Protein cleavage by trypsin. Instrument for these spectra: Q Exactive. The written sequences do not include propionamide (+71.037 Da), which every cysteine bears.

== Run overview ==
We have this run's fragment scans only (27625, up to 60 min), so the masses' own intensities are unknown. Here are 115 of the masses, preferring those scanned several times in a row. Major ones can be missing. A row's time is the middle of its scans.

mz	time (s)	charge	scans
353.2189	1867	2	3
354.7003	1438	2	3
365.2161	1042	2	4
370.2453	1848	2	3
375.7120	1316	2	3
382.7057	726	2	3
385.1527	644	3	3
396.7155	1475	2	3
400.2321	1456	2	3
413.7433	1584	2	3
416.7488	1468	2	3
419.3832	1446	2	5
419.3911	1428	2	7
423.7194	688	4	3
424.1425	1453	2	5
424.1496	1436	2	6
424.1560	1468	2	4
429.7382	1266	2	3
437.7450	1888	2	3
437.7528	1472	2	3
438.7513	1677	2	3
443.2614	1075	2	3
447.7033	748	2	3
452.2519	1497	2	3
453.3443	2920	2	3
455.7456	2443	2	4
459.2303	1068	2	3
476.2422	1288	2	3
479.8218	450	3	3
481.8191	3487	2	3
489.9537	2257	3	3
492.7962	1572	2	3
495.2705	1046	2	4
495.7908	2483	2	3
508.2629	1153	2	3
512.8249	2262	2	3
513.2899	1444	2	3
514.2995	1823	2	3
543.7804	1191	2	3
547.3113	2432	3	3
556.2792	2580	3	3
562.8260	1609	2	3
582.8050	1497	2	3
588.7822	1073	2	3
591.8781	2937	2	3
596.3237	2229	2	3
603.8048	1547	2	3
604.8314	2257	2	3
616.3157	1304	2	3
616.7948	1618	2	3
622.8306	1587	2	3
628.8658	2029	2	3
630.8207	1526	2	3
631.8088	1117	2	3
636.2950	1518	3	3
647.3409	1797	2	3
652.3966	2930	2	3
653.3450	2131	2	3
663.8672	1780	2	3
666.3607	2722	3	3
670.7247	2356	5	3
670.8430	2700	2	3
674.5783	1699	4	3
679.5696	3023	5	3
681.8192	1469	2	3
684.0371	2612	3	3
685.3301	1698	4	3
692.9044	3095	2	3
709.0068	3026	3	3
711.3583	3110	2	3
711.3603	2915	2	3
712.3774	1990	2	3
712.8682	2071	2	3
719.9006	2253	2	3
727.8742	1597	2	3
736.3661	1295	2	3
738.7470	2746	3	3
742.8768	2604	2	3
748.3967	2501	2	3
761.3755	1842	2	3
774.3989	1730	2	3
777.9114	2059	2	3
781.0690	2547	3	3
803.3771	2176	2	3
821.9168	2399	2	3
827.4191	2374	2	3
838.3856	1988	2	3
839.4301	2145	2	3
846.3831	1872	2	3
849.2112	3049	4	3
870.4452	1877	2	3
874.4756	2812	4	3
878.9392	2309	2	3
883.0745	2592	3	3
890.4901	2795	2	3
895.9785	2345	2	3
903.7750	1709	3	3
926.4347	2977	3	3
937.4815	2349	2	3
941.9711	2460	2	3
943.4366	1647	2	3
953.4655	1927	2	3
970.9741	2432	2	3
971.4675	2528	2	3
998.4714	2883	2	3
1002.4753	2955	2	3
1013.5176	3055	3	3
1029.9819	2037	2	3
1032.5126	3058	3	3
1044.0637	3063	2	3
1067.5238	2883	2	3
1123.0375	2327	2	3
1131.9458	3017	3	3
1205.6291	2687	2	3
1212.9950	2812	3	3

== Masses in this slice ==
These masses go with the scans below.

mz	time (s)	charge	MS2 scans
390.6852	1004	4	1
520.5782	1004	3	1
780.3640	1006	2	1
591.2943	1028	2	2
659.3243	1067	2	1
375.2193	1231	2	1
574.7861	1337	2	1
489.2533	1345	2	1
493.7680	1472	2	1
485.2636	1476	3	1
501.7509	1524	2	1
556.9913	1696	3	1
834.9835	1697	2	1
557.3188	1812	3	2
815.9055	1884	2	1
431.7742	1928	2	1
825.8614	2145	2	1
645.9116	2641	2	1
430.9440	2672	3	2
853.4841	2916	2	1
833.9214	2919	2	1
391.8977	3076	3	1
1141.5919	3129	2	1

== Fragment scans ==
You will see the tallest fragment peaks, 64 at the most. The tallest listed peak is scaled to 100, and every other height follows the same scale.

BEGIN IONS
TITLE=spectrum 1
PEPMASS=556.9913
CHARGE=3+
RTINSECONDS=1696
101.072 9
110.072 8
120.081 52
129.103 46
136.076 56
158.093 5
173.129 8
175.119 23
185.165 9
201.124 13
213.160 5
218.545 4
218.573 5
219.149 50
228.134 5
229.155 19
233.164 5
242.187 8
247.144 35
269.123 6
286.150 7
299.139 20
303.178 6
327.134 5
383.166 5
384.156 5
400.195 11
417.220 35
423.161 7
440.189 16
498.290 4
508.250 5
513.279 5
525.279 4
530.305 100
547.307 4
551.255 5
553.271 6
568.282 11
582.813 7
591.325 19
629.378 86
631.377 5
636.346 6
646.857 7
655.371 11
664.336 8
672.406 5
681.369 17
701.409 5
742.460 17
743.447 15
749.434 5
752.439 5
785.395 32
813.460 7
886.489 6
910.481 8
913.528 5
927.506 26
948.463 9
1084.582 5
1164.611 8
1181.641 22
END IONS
Assignments:
  101.072 Imm-Q
  120.081 Imm-F
  158.093 y(1)-NH3
  175.119 y(1)
  185.165 internal IV-CO
  213.160 internal IV
  219.149 a(2)
  228.134 internal NI
  242.187 internal IK
  247.144 b(2)
  269.123 internal PGN
  286.150 y(2)-NH3
  303.178 y(2)
  400.195 y(3)-NH3
  417.220 y(3)
  440.189 internal PGNGN
  513.279 y(4)-NH3
  530.305 y(4)
  553.271 internal PGNGNI
  582.813 y(11)-NH3(2+)
  591.325 y(11)(2+)
  629.378 y(5)
  646.857 y(12)-NH3(2+)
  655.371 y(12)(2+)
  742.460 y(6)
  813.460 b(8)
  910.481 b(9)-NH3
  913.528 y(8)
  927.506 b(9)
  1084.582 y(10)
  1164.611 y(11)-NH3
  1181.641 y(11)
Top hit: VFIKPGNGNIVINQR (high)

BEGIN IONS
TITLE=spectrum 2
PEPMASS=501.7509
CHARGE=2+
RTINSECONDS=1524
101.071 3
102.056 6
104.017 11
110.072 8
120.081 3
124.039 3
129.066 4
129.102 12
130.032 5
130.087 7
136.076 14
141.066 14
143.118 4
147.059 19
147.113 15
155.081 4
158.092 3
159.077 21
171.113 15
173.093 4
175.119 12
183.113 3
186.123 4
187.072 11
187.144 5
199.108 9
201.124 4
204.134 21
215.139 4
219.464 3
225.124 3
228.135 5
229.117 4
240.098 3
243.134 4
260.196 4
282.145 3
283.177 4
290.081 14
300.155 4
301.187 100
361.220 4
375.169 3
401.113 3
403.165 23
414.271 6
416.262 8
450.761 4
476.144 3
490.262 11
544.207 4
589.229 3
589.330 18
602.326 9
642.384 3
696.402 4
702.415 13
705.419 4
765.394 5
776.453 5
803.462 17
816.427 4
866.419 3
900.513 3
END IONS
Assignments:
  102.056 Imm-E
  129.102 y(1)-H2O
  130.087 y(1)-NH3
  147.113 y(1)
  159.077 a(2)
  186.123 y(2)-H2O
  187.072 b(2)
  204.134 y(2)
  283.177 y(3)-H2O
  301.187 y(3)
  403.165 internal CDL
  414.271 y(4)
  476.144 b(4)
  589.229 b(5)
  642.384 y(6)
  816.427 y(7)
Top hit: GECDLIPGK (high)

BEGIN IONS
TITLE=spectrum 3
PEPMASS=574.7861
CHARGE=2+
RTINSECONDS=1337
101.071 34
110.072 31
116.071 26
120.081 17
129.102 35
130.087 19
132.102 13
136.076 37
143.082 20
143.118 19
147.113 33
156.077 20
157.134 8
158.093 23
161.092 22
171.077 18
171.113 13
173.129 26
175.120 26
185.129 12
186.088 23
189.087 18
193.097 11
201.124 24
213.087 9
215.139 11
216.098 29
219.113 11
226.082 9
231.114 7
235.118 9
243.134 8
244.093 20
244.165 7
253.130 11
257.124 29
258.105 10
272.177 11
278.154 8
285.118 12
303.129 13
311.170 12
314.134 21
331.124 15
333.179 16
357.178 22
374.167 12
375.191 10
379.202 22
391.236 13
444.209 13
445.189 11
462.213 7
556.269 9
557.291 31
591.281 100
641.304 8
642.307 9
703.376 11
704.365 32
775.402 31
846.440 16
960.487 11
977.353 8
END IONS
Assignments:
  129.102 y(1)-H2O
  130.087 y(1)-NH3
  147.113 y(1)
  161.092 a(2)
  171.077 b(2)-H2O
  189.087 b(2)
  257.124 internal NAA
  278.154 y(2)
  285.118 b(3)-H2O
  303.129 b(3)
  314.134 internal PDT
  374.167 b(4)
  379.202 y(3)
  591.281 y(5)
  704.365 y(6)
  775.402 y(7)
  846.440 y(8)
  960.487 y(9)
Top hit: STNAALPDTMK (high)

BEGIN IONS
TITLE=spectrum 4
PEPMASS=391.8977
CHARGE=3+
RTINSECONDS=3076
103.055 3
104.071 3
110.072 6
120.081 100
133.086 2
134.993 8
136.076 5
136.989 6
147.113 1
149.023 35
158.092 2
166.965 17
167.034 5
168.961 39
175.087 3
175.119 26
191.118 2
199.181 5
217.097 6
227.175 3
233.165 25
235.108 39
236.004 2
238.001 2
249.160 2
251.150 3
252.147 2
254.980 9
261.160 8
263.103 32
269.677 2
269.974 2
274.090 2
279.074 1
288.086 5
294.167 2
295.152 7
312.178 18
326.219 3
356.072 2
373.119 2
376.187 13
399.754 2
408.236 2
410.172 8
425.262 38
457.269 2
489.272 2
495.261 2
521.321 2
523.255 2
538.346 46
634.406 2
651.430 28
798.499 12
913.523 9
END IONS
Assignments:
  110.072 Imm-H
  158.092 y(1)-NH3
  175.119 y(1)
  199.181 a(2)
  227.175 b(2)
  261.160 y(4)-NH3(2+)
  269.677 y(4)(2+)
  294.167 y(2)-H2O
  295.152 y(2)-NH3
  312.178 y(2)
  408.236 y(3)-NH3
  425.262 y(3)
  521.321 y(4)-NH3
  538.346 y(4)
Top hit: ILQSHGIIHR (low)

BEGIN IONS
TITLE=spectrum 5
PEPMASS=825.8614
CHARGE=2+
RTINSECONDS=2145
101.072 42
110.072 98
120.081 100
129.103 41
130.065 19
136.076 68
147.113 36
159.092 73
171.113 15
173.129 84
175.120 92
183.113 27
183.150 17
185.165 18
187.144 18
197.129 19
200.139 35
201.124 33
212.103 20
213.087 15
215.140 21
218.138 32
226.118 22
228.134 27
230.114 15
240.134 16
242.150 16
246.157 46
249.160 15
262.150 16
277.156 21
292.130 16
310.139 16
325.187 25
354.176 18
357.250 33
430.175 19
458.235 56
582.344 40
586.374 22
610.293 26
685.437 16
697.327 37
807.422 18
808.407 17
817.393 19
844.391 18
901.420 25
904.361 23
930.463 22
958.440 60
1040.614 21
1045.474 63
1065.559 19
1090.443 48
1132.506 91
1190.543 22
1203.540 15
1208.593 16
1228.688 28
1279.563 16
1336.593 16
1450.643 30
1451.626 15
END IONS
Assignments:
  101.072 Imm-Q
  159.092 Imm-W
  175.120 y(1)
  246.157 y(2)
  430.175 b(4)-H2O
  458.235 y(4)
  904.361 y(8)
  1090.443 y(9)
  1203.540 y(10)
Top hit: SMQTLWESDDPDAR (fairly high)

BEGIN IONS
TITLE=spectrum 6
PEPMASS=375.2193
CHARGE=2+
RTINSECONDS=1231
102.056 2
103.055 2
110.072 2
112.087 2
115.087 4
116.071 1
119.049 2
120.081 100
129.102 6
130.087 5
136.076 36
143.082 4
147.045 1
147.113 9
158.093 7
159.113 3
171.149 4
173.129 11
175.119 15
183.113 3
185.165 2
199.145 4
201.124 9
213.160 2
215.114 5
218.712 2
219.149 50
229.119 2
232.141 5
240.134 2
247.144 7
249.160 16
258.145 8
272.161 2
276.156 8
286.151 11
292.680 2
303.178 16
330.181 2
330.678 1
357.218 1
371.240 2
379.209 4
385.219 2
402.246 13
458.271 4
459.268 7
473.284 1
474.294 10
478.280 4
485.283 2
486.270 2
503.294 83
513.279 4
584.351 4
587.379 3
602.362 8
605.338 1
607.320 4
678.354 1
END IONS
Assignments:
  112.087 Imm-R-NH3
  120.081 Imm-F
  158.093 y(1)-NH3
  173.129 internal VT-CO
  175.119 y(1)
  183.113 internal VT-H2O
  201.124 internal VT
  215.114 y(2)-NH3
  219.149 a(2)
  232.141 y(2)
  247.144 b(2)
  272.161 internal TVA
  286.151 y(3)-NH3
  292.680 y(6)-H2O(2+)
  303.178 y(3)
  330.181 b(3)-H2O
  385.219 y(4)-NH3
  402.246 y(4)
  485.283 y(5)-H2O
  486.270 y(5)-NH3
  503.294 y(5)
  584.351 y(6)-H2O
  602.362 y(6)
Top hit: FVTVAGR (high)

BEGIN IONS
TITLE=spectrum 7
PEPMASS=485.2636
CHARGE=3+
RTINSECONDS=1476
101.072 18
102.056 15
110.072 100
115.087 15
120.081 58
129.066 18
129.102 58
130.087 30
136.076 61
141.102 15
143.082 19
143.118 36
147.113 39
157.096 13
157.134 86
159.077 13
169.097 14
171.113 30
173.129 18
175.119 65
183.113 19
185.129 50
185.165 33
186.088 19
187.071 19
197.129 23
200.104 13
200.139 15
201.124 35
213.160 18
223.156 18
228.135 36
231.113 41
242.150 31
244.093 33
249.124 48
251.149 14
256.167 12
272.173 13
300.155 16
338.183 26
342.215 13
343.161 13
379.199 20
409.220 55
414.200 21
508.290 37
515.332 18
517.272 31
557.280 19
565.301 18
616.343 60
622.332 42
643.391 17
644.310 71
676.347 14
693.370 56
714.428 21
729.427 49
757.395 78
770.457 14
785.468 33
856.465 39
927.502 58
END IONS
Assignments:
  110.072 Imm-H
  157.134 a(2)
  175.119 y(1)
  185.129 b(2)
  228.135 internal AGV
  244.093 internal DAG
  300.155 b(3)
  343.161 internal DAGV
  379.199 y(7)(2+)
  557.280 y(5)
  644.310 y(6)
  757.395 y(7)
  856.465 y(8)
  927.502 y(9)
Top hit: LADAGVAVISSTHGR (high)
Probable co-eluting peptide: EFANVAYR, charge 2, m/z 485.24; its peaks: y(2) 338.183, y(3) 409.220, y(4) 508.290, y(5) 622.332, y(6) 693.370

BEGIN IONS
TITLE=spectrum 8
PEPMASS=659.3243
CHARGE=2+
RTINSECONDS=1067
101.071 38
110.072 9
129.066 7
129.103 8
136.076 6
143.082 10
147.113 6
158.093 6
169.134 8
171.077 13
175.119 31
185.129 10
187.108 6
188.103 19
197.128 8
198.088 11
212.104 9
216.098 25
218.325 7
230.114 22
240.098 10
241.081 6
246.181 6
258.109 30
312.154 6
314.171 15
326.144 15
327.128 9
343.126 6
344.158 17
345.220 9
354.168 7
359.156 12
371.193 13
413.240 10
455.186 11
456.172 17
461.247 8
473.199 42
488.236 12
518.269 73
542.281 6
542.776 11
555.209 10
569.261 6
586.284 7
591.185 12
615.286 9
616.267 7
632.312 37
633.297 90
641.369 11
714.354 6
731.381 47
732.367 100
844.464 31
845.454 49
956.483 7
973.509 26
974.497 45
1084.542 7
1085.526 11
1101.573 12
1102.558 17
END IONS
Assignments:
  101.071 Imm-Q
  158.093 y(1)-NH3
  175.119 y(1)
  188.103 a(2)
  198.088 b(2)-H2O
  212.104 internal TQ-H2O
  216.098 b(2)
  230.114 internal TQ
  240.098 internal QE-H2O
  258.109 internal QE
  326.144 b(3)-H2O
  327.128 b(3)-NH3
  344.158 b(3)
  359.156 internal TQE
  371.193 internal QEI
  455.186 b(4)-H2O
  456.172 b(4)-NH3
  461.247 y(5)
  473.199 b(4)
  518.269 y(6)
  542.776 y(11)-H2O(2+)
  569.261 b(5)-NH3
  586.284 b(5)
  615.286 y(7)-H2O
  616.267 y(7)-NH3
  633.297 y(7)
  714.354 y(8)-H2O
  732.367 y(8)
  845.454 y(9)
  956.483 y(10)-H2O
  974.497 y(10)
  1084.542 y(11)-H2O
  1085.526 y(11)-NH3
  1102.558 y(11)
Top hit: NTQEIVN[+0.9840]GGGTAR (high)

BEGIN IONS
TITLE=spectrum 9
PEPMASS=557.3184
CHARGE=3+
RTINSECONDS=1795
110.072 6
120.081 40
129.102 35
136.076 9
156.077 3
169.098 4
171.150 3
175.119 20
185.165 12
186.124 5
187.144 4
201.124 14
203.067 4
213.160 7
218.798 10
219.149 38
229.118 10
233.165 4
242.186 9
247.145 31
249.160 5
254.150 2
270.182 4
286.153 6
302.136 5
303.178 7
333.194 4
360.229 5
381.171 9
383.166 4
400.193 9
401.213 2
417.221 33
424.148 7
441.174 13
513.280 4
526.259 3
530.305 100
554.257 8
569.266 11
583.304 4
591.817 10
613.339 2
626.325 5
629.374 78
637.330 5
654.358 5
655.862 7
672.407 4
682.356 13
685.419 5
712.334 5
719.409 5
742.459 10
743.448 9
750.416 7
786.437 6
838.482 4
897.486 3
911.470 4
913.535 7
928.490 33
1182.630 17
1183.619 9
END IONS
Compared with scan 1, the neutral mass is about 0.98 Da heavier. Recurring here: that scan's b(2), y(1), y(2), y(3), y(4), y(5) and y(6). Shifted by that mass, divided by the ion's charge: that scan's b(9) to 928.490, y(11) to 1182.630, y(11)(2+) to 591.817, y(12)(2+) to 655.862.
Assignments:
  120.081 Imm-F
  175.119 y(1)
  185.165 internal IV-CO
  213.160 internal IV
  219.149 a(2)
  242.186 internal IK
  247.145 b(2)
  286.153 y(2)-NH3
  303.178 y(2)
  360.229 b(3)
  400.193 y(3)-NH3
  417.221 y(3)
  441.174 internal PGN[+0.9840]GN
  513.280 y(4)-NH3
  530.305 y(4)
  554.257 internal PGN[+0.9840]GNI
  583.304 y(11)-NH3(2+)
  591.817 y(11)(2+)
  629.374 y(5)
  655.862 y(12)(2+)
  742.459 y(6)
  911.470 b(9)-NH3
  928.490 b(9)
  1182.630 y(11)
Top hit: VFIKPGN[+0.9840]GNIVINQR (fairly high)

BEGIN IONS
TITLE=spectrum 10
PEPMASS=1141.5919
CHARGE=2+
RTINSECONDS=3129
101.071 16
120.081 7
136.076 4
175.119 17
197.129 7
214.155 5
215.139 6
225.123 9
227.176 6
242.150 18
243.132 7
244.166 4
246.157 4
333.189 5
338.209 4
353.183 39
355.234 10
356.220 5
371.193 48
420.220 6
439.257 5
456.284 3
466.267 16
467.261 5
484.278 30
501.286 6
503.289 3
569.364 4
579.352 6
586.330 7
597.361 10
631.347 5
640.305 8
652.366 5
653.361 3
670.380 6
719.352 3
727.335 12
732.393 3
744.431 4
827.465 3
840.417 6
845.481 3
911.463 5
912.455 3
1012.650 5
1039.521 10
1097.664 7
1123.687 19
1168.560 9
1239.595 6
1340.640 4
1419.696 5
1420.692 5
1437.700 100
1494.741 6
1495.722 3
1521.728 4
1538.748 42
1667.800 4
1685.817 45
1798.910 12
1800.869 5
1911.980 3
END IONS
Assignments:
  101.071 Imm-Q
  120.081 Imm-F
  136.076 Imm-Y
  175.119 y(1)
  214.155 internal LQ-CO
  215.139 a(2)
  225.123 b(2)-H2O
  227.176 internal LL
  242.150 internal LQ
  243.132 b(2)
  333.189 y(3)
  353.183 b(3)-H2O
  355.234 internal LQL
  371.193 b(3)
  420.220 y(4)
  456.284 a(4)
  466.267 b(4)-H2O
  484.278 b(4)
  569.364 a(5)
  579.352 b(5)-H2O
  597.361 b(5)
  640.305 y(6)
  719.352 y(14)(2+)
  727.335 y(7)
  744.431 b(6)
  827.465 b(7)-H2O
  840.417 y(8)
  845.481 b(7)
  911.463 y(9)
  1039.521 y(10)
  1168.560 y(11)
  1239.595 y(12)
  1340.640 y(13)
  1419.696 y(14)-H2O
  1420.692 y(14)-H2O M+1
  1437.700 y(14)
  1521.728 y(15)-NH3
  1538.748 y(15)
  1667.800 y(16)-H2O
  1685.817 y(16)
  1798.910 y(17)
  1911.980 y(18)
Top hit: ELQLLFTPTAEQALSGYSGTR (high)

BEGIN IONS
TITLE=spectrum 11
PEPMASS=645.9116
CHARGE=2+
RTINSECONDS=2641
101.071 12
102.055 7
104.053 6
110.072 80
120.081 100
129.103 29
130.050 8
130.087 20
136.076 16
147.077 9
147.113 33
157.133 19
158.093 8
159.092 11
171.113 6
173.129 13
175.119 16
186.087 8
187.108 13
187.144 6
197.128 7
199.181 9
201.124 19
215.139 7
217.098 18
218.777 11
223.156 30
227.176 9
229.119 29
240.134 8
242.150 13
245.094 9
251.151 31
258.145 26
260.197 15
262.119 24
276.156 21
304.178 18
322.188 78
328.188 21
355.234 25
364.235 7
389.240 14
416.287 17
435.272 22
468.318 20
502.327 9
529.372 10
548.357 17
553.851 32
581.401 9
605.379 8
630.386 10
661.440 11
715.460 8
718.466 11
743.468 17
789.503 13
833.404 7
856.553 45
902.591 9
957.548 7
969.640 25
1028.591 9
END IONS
Assignments:
  101.071 Imm-Q
  102.055 Imm-E
  110.072 Imm-H
  129.103 y(1)-H2O
  130.087 y(1)-NH3
  147.113 y(1)
  157.133 a(2)
  199.181 internal IL-CO
  223.156 internal IH-CO
  227.176 internal IL
  242.150 internal IQ
  251.151 internal IH
  258.145 y(2)-H2O
  276.156 y(2)
  304.178 b(3)-H2O
  322.188 b(3)
  355.234 internal LIQ
  364.235 internal IHI
  389.240 y(3)
  435.272 b(4)
  468.318 internal ILIQ
  502.327 y(4)
  548.357 b(5)
  553.851 y(9)(2+)
  630.386 y(5)
  661.440 b(6)
  743.468 y(6)
  789.503 b(7)
  856.553 y(7)
  902.591 b(8)
  969.640 y(8)
Top hit: AIHILIQLIEK (high)
Probable co-eluting peptide: FNANQWIGVIK, charge 2, m/z 645.36; its peaks: y(2) 260.197, b(2) 262.119, y(4) 416.287, y(5) 529.372, y(8) 957.548, y(9) 1028.591

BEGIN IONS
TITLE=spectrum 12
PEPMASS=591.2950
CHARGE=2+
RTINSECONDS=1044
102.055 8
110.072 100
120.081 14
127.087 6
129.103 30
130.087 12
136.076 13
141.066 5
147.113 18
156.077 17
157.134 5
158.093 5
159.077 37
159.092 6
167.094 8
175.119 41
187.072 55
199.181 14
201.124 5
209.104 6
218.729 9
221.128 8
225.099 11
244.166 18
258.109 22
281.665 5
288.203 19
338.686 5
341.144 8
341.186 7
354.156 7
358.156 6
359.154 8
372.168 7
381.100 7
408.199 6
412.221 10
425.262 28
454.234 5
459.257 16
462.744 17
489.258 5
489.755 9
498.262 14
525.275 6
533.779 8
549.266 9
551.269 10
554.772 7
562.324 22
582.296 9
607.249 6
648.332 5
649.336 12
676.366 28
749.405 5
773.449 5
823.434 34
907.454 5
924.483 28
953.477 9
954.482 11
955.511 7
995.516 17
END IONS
Assignments:
  110.072 Imm-H
  120.081 Imm-F
  158.093 y(1)-NH3
  159.077 a(2)
  175.119 y(1)
  187.072 b(2)
  258.109 b(3)
  288.203 y(2)
  338.686 y(5)(2+)
  341.144 b(4)-H2O
  359.154 b(4)
  412.221 y(6)(2+)
  425.262 y(3)
  454.234 y(7)-NH3(2+)
  462.744 y(7)(2+)
  489.258 y(8)-H2O(2+)
  498.262 y(8)(2+)
  533.779 y(9)(2+)
  562.324 y(4)
  676.366 y(5)
  823.434 y(6)
  907.454 y(7)-NH3
  924.483 y(7)
  995.516 y(8)
Top hit: DAATFNHHLR (high)

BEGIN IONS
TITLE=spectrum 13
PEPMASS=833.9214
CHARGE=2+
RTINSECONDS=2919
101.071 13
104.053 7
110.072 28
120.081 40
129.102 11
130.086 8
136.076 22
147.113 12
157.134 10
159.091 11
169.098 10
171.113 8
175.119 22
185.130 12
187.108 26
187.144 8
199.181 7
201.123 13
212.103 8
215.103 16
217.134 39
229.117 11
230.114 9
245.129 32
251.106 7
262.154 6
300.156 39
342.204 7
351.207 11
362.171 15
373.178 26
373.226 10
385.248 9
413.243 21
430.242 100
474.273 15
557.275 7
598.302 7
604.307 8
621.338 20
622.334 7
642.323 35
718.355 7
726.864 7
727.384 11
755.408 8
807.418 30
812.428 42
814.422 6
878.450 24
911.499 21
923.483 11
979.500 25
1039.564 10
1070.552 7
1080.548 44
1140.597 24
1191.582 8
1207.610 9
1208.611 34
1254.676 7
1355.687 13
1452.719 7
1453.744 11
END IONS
Assignments:
  101.071 Imm-Q
  120.081 Imm-F
  159.091 Imm-W
  175.119 y(1)
  187.108 a(2)
  215.103 b(2)
  373.226 y(3)
  474.273 y(4)
  604.307 y(5)-NH3
  621.338 y(5)
  718.355 y(12)-NH3(2+)
  726.864 y(12)(2+)
  807.418 y(6)
  878.450 y(7)
  979.500 y(8)
  1080.548 y(9)
  1191.582 y(10)-NH3
  1208.611 y(10)
  1355.687 y(11)
  1452.719 y(12)
Top hit: DVPFQTTAWFTPTR (fairly high)
Probable co-eluting peptide: AIDLLTQVGIPDPASR, charge 2, m/z 833.46; its peaks: b(2) 185.130, y(2) 262.154, b(3) 300.156, b(4) 413.243, y(4) 430.242, y(6) 642.323, y(7) 755.408, y(8) 812.428, y(9) 911.499, y(11) 1140.597

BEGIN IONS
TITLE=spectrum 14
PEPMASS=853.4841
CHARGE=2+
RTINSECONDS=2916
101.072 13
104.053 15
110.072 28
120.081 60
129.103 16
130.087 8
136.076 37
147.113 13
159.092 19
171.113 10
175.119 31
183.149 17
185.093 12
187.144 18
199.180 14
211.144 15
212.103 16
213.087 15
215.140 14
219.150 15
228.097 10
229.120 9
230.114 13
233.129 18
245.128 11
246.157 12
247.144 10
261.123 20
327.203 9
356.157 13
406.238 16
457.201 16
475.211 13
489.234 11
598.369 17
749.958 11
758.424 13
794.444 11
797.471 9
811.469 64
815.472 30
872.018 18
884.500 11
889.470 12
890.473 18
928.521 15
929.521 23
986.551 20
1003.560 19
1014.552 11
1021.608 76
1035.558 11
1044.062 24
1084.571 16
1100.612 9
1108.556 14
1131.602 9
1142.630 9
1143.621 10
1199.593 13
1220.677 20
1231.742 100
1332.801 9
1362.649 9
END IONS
Assignments:
  101.072 Imm-Q
  175.119 y(1)
  228.097 b(3)-H2O
  245.128 y(2)-NH3
  356.157 b(4)-H2O
  457.201 b(5)-H2O
  475.211 b(5)
  794.444 y(7)-NH3
  811.469 y(7)
  1021.608 y(9)
  1231.742 y(11)
  1332.801 y(12)
Top hit: SGTQTPLPIPPLLESR (fairly high)

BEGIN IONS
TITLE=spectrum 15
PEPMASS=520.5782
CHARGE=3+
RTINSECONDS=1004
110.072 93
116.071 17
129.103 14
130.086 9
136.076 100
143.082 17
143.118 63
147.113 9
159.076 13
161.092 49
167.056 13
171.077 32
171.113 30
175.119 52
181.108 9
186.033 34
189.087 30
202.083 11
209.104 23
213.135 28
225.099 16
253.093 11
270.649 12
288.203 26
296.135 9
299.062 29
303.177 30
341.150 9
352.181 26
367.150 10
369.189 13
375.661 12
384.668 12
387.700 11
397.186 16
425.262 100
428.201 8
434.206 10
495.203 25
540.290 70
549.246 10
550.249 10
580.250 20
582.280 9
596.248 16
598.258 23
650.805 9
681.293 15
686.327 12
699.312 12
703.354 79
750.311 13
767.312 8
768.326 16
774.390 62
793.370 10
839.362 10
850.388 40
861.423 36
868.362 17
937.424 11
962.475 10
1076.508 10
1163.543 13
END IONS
Assignments:
  110.072 Imm-H
  136.076 Imm-Y
  159.076 internal SA
  161.092 a(2)
  171.077 b(2)-H2O
  175.119 y(1)
  181.108 internal AH-CO
  189.087 b(2)
  202.083 internal SN
  209.104 internal AH
  213.135 y(3)(2+)
  225.099 internal HS
  253.093 internal DH
  270.649 y(4)(2+)
  288.203 y(2)
  296.135 internal SAH
  341.150 b(7)-H2O(2+)
  352.181 y(5)(2+)
  369.189 a(4)
  384.668 b(8)-H2O(2+)
  387.700 y(6)(2+)
  397.186 b(4)
  425.262 y(3)
  434.206 y(11)(3+)
  540.290 y(4)
  580.250 b(6)-H2O
  582.280 y(10)(2+)
  598.258 b(6)
  650.805 y(11)(2+)
  681.293 b(7)-H2O
  686.327 y(12)(2+)
  699.312 b(7)
  703.354 y(5)
  768.326 b(8)-H2O
  774.390 y(6)
  839.362 b(9)-H2O
  861.423 y(7)
  962.475 y(8)
  1076.508 y(9)
  1163.543 y(10)
Top hit: TSAHSNTSAYDHLR (high)

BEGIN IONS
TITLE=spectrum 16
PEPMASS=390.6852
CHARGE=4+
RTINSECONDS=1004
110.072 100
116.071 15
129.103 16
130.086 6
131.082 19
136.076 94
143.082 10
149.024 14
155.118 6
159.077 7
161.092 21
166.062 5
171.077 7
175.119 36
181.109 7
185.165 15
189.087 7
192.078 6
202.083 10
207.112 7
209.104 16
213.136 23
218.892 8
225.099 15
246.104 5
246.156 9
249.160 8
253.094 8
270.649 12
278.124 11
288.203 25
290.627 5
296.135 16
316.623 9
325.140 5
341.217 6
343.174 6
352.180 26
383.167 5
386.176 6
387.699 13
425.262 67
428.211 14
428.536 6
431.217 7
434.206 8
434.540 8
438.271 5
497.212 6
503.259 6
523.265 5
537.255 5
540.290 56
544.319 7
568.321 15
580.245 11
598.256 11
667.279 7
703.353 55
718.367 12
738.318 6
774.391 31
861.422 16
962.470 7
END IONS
Same neutral mass as scan 15, at another charge and at about the same time. Recurring here: that scan's y(4)(2+), y(5), y(5)(2+), y(6), y(6)(2+), y(7), y(8) and y(11)(3+).
Assignments:
  110.072 Imm-H
  131.082 internal SA-CO
  136.076 Imm-Y
  159.077 internal SA
  161.092 a(2)
  171.077 b(2)-H2O
  175.119 y(1)
  181.109 internal AH-CO
  189.087 b(2)
  202.083 internal SN
  209.104 internal AH
  213.136 y(3)(2+)
  225.099 internal HS
  253.094 internal DH
  270.649 y(4)(2+)
  278.124 internal SAH-H2O
  288.203 y(2)
  290.627 b(6)-H2O(2+)
  296.135 internal SAH
  343.174 y(5)-H2O(2+)
  352.180 y(5)(2+)
  383.167 internal SAHS
  387.699 y(6)(2+)
  425.262 y(3)
  431.217 y(7)(2+)
  434.206 y(11)(3+)
  434.540 y(11)(3+) M+1
  523.265 y(4)-NH3
  540.290 y(4)
  580.245 b(6)-H2O
  598.256 b(6)
  703.353 y(5)
  774.391 y(6)
  861.422 y(7)
  962.470 y(8)
Top hit: TSAHSNTSAYDHLR (high)

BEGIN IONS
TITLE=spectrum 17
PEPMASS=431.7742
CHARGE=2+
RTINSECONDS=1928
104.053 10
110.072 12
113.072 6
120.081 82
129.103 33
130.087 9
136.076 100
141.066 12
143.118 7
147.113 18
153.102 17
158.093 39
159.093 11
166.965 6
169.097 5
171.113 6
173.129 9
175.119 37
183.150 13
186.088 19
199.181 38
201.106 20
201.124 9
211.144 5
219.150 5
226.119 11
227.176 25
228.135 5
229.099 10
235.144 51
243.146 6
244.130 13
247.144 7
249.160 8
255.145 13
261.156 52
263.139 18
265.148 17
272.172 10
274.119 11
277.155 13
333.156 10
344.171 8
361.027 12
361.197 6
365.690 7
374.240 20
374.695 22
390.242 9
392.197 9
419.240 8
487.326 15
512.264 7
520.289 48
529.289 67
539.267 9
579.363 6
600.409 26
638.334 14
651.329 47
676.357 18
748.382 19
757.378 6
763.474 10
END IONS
Assignments:
  129.103 y(1)-H2O
  130.087 y(1)-NH3
  136.076 Imm-Y
  147.113 y(1)
  235.144 a(2)
  243.146 y(2)-H2O
  244.130 y(2)-NH3
  261.156 y(2)
  263.139 b(2)
  374.240 y(3)
  390.242 internal YLL
  487.326 y(4)
  600.409 y(5)
  763.474 y(6)
Top hit: VYLLINK (high)

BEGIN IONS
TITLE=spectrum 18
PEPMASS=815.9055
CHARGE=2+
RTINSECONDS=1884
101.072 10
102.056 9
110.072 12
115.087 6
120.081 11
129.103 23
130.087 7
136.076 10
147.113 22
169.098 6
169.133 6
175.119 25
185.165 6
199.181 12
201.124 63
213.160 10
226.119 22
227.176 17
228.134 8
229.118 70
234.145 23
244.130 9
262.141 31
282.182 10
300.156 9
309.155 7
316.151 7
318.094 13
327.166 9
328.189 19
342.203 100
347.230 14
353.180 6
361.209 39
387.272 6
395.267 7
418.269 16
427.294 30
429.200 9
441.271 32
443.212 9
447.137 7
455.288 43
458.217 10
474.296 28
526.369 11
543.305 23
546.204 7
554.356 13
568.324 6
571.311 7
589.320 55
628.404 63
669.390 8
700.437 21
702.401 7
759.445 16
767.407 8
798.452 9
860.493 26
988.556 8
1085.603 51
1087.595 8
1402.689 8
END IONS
Assignments:
  101.072 Imm-Q
  102.056 Imm-E
  129.103 y(1)-H2O
  130.087 y(1)-NH3
  147.113 y(1)
  201.124 a(2)
  229.118 b(2)
  234.145 y(2)
  282.182 internal PIA
  309.155 internal PQT-H2O
  316.151 b(3)
  318.094 internal SDD
  327.166 internal PQT
  347.230 y(3)
  395.267 internal PIAL
  418.269 y(4)
  447.137 internal ESDD
  543.305 y(10)(2+)
  546.204 b(5)
  628.404 y(6)
  759.445 y(7)
  860.493 y(8)
  988.556 y(9)
  1085.603 y(10)
  1402.689 y(13)
Top hit: VESDDPQTMPIALSK (high)

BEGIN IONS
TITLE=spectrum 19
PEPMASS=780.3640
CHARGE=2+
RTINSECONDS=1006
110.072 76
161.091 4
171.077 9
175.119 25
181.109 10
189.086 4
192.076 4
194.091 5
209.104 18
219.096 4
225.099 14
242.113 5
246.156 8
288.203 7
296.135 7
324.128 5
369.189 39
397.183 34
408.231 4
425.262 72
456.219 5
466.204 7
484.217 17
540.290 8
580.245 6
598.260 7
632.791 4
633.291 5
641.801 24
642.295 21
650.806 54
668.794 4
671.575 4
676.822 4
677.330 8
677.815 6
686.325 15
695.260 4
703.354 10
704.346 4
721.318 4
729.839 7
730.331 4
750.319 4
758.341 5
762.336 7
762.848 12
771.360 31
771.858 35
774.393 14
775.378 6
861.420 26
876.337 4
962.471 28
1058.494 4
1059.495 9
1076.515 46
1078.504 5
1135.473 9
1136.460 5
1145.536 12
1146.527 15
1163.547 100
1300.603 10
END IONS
Same neutral mass as scan 15, at another charge and at about the same time. The peaks in common include that scan's y(5), y(6), y(7), y(8), y(9), y(10), y(11)(2+) and y(12)(2+).
Assignments:
  110.072 Imm-H
  161.091 a(2)
  171.077 b(2)-H2O
  175.119 y(1)
  181.109 internal AH-CO
  189.086 b(2)
  209.104 internal AH
  225.099 internal HS
  242.113 b(3)-H2O
  288.203 y(2)
  296.135 internal SAH
  369.189 a(4)
  397.183 b(4)
  425.262 y(3)
  456.219 a(5)
  466.204 b(5)-H2O
  484.217 b(5)
  540.290 y(4)
  580.245 b(6)-H2O
  598.260 b(6)
  641.801 y(11)-H2O(2+)
  642.295 y(11)-NH3(2+)
  650.806 y(11)(2+)
  677.815 y(12)-NH3(2+)
  686.325 y(12)(2+)
  703.354 y(5)
  729.839 y(13)(2+)
  771.360 precursor-H2O(2+)
  771.858 precursor-NH3(2+)
  774.393 y(6)
  861.420 y(7)
  962.471 y(8)
  1058.494 y(9)-H2O
  1059.495 y(9)-NH3
  1076.515 y(9)
  1135.473 b(11)
  1145.536 y(10)-H2O
  1146.527 y(10)-NH3
  1163.547 y(10)
  1300.603 y(11)
Top hit: TSAHSNTSAYDHLR (high)

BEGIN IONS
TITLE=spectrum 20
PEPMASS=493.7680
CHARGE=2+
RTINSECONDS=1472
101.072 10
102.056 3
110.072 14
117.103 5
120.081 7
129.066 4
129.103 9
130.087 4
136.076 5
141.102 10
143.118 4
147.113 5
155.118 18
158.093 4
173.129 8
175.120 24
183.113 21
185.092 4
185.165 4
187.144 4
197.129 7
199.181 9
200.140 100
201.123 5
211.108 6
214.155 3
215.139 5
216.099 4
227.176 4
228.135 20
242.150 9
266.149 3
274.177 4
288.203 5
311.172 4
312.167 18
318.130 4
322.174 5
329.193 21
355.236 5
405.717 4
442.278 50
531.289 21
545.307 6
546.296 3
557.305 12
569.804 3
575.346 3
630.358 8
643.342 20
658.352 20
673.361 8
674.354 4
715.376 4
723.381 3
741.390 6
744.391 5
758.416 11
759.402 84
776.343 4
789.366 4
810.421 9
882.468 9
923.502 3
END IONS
Assignments:
  158.093 y(1)-NH3
  175.120 y(1)
  187.144 internal IT-CO
  197.129 internal IT-H2O
  200.140 a(2)
  211.108 b(2)-NH3
  215.139 internal IT
  228.135 b(2)
  311.172 b(3)-H2O
  312.167 y(3)-NH3
  318.130 internal TTD
  329.193 y(3)
  442.278 y(4)
  557.305 y(5)
  741.390 y(7)-H2O
  759.402 y(7)
Top hit: NITTDLPGR (high)

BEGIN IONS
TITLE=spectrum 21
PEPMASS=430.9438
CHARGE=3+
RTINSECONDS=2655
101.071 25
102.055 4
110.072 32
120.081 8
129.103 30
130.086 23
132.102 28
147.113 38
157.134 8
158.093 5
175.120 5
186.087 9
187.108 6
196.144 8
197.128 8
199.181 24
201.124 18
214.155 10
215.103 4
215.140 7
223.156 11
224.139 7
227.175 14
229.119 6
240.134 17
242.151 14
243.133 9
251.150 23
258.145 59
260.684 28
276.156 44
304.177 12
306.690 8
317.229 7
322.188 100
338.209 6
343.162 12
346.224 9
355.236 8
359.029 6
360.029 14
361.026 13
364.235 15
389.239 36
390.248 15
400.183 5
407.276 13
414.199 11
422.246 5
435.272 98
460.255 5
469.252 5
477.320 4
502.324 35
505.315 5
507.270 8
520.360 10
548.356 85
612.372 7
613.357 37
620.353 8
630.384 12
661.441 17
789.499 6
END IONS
The same neutral mass as scan 11, in a different charge state and at about the same time. Shared peaks include scan 11's b(5), b(6), b(7), y(1), y(2), y(3), y(4) and y(5).
Assignments:
  101.071 Imm-Q
  102.055 Imm-E
  110.072 Imm-H
  129.103 y(1)-H2O
  130.086 y(1)-NH3
  147.113 y(1)
  157.134 a(2)
  199.181 internal IL-CO
  214.155 internal IQ-CO
  215.140 internal IE-CO
  223.156 internal IH-CO
  227.175 internal IL
  242.151 internal IQ
  243.133 internal IE
  251.150 internal IH
  258.145 y(2)-H2O
  276.156 y(2)
  304.177 b(3)-H2O
  306.690 y(5)-H2O(2+)
  322.188 b(3)
  355.236 internal LIQ
  364.235 internal IHI
  389.239 y(3)
  407.276 a(4)
  435.272 b(4)
  477.320 internal IHIL
  502.324 y(4)
  520.360 a(5)
  548.356 b(5)
  612.372 y(5)-H2O
  613.357 y(5)-NH3
  630.384 y(5)
  661.441 b(6)
  789.499 b(7)
Top hit: AIHILIQLIEK (high)

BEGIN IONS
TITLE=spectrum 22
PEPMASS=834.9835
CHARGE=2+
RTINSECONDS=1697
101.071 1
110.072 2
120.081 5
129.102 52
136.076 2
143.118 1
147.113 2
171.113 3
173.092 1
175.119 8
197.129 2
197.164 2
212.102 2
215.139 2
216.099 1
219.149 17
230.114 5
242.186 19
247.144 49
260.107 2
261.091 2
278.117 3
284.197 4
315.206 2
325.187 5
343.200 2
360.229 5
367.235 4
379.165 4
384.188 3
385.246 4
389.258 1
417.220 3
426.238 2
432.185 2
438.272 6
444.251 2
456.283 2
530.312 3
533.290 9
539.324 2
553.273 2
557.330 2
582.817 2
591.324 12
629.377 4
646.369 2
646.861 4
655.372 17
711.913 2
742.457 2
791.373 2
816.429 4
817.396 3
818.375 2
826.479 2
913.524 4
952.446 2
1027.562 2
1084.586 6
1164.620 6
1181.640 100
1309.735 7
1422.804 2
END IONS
The same neutral mass as scan 1, at another charge and at about the same time. Shared peaks include that scan's y(3), y(5), y(6), y(8), y(10), y(11), y(11)(2+) and y(12)(2+).
Assignments:
  101.071 Imm-Q
  120.081 Imm-F
  175.119 y(1)
  219.149 a(2)
  242.186 internal IK
  247.144 b(2)
  360.229 b(3)
  389.258 internal FIK
  417.220 y(3)
  553.273 internal PGNGNI
  591.324 y(11)(2+)
  629.377 y(5)
  646.861 y(12)-NH3(2+)
  655.372 y(12)(2+)
  711.913 y(13)(2+)
  742.457 y(6)
  913.524 y(8)
  1027.562 y(9)
  1084.586 y(10)
  1164.620 y(11)-NH3
  1181.640 y(11)
  1309.735 y(12)
Top hit: VFIKPGNGNIVINQR (high)

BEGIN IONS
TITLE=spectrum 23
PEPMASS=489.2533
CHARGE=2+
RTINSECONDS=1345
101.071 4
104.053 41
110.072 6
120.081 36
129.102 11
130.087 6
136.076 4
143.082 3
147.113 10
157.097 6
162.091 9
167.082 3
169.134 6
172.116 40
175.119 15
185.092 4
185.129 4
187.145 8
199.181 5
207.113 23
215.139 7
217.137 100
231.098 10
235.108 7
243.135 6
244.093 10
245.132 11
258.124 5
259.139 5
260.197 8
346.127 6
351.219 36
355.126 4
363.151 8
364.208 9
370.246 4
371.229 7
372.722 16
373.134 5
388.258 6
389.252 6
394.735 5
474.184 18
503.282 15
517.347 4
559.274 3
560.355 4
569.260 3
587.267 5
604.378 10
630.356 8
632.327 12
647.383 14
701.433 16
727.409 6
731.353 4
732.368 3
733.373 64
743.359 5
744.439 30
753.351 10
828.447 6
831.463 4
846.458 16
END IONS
Assignments:
  101.071 Imm-Q
  104.053 Imm-M
  129.102 y(1)-H2O
  130.087 y(1)-NH3
  147.113 y(1)
  217.137 a(2)
  245.132 b(2)
  260.197 y(2)
  346.127 internal TED
  355.126 internal EDQ-H2O
  370.246 y(3)-H2O
  371.229 y(3)-NH3
  373.134 internal EDQ
  388.258 y(3)
  474.184 internal TEDQ
  503.282 y(4)
  632.327 y(5)
  733.373 y(6)
  828.447 y(7)-H2O
  846.458 y(7)
Top hit: MLTEDQIK (high)

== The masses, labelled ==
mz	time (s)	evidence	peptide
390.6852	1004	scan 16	TSAHSNTSAYDHLR
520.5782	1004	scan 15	TSAHSNTSAYDHLR
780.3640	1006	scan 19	TSAHSNTSAYDHLR
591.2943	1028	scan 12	DAATFNHHLR
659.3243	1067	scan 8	NTQEIVN[+0.9840]GGGTAR
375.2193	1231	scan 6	FVTVAGR
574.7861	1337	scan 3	STNAALPDTMK
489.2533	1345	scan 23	MLTEDQIK
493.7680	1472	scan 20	NITTDLPGR
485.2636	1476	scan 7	LADAGVAVISSTHGR
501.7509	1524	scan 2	GECDLIPGK
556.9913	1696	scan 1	VFIKPGNGNIVINQR
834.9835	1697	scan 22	VFIKPGNGNIVINQR
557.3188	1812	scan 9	VFIKPGN[+0.9840]GNIVINQR
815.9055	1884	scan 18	VESDDPQTMPIALSK
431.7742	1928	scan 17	VYLLINK
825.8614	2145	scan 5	SMQTLWESDDPDAR
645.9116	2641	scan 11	AIHILIQLIEK
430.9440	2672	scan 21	AIHILIQLIEK
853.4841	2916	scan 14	SGTQTPLPIPPLLESR
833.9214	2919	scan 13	DVPFQTTAWFTPTR
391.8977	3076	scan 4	ILQSHGIIHR (only a guess)
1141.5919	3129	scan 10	ELQLLFTPTAEQALSGYSGTR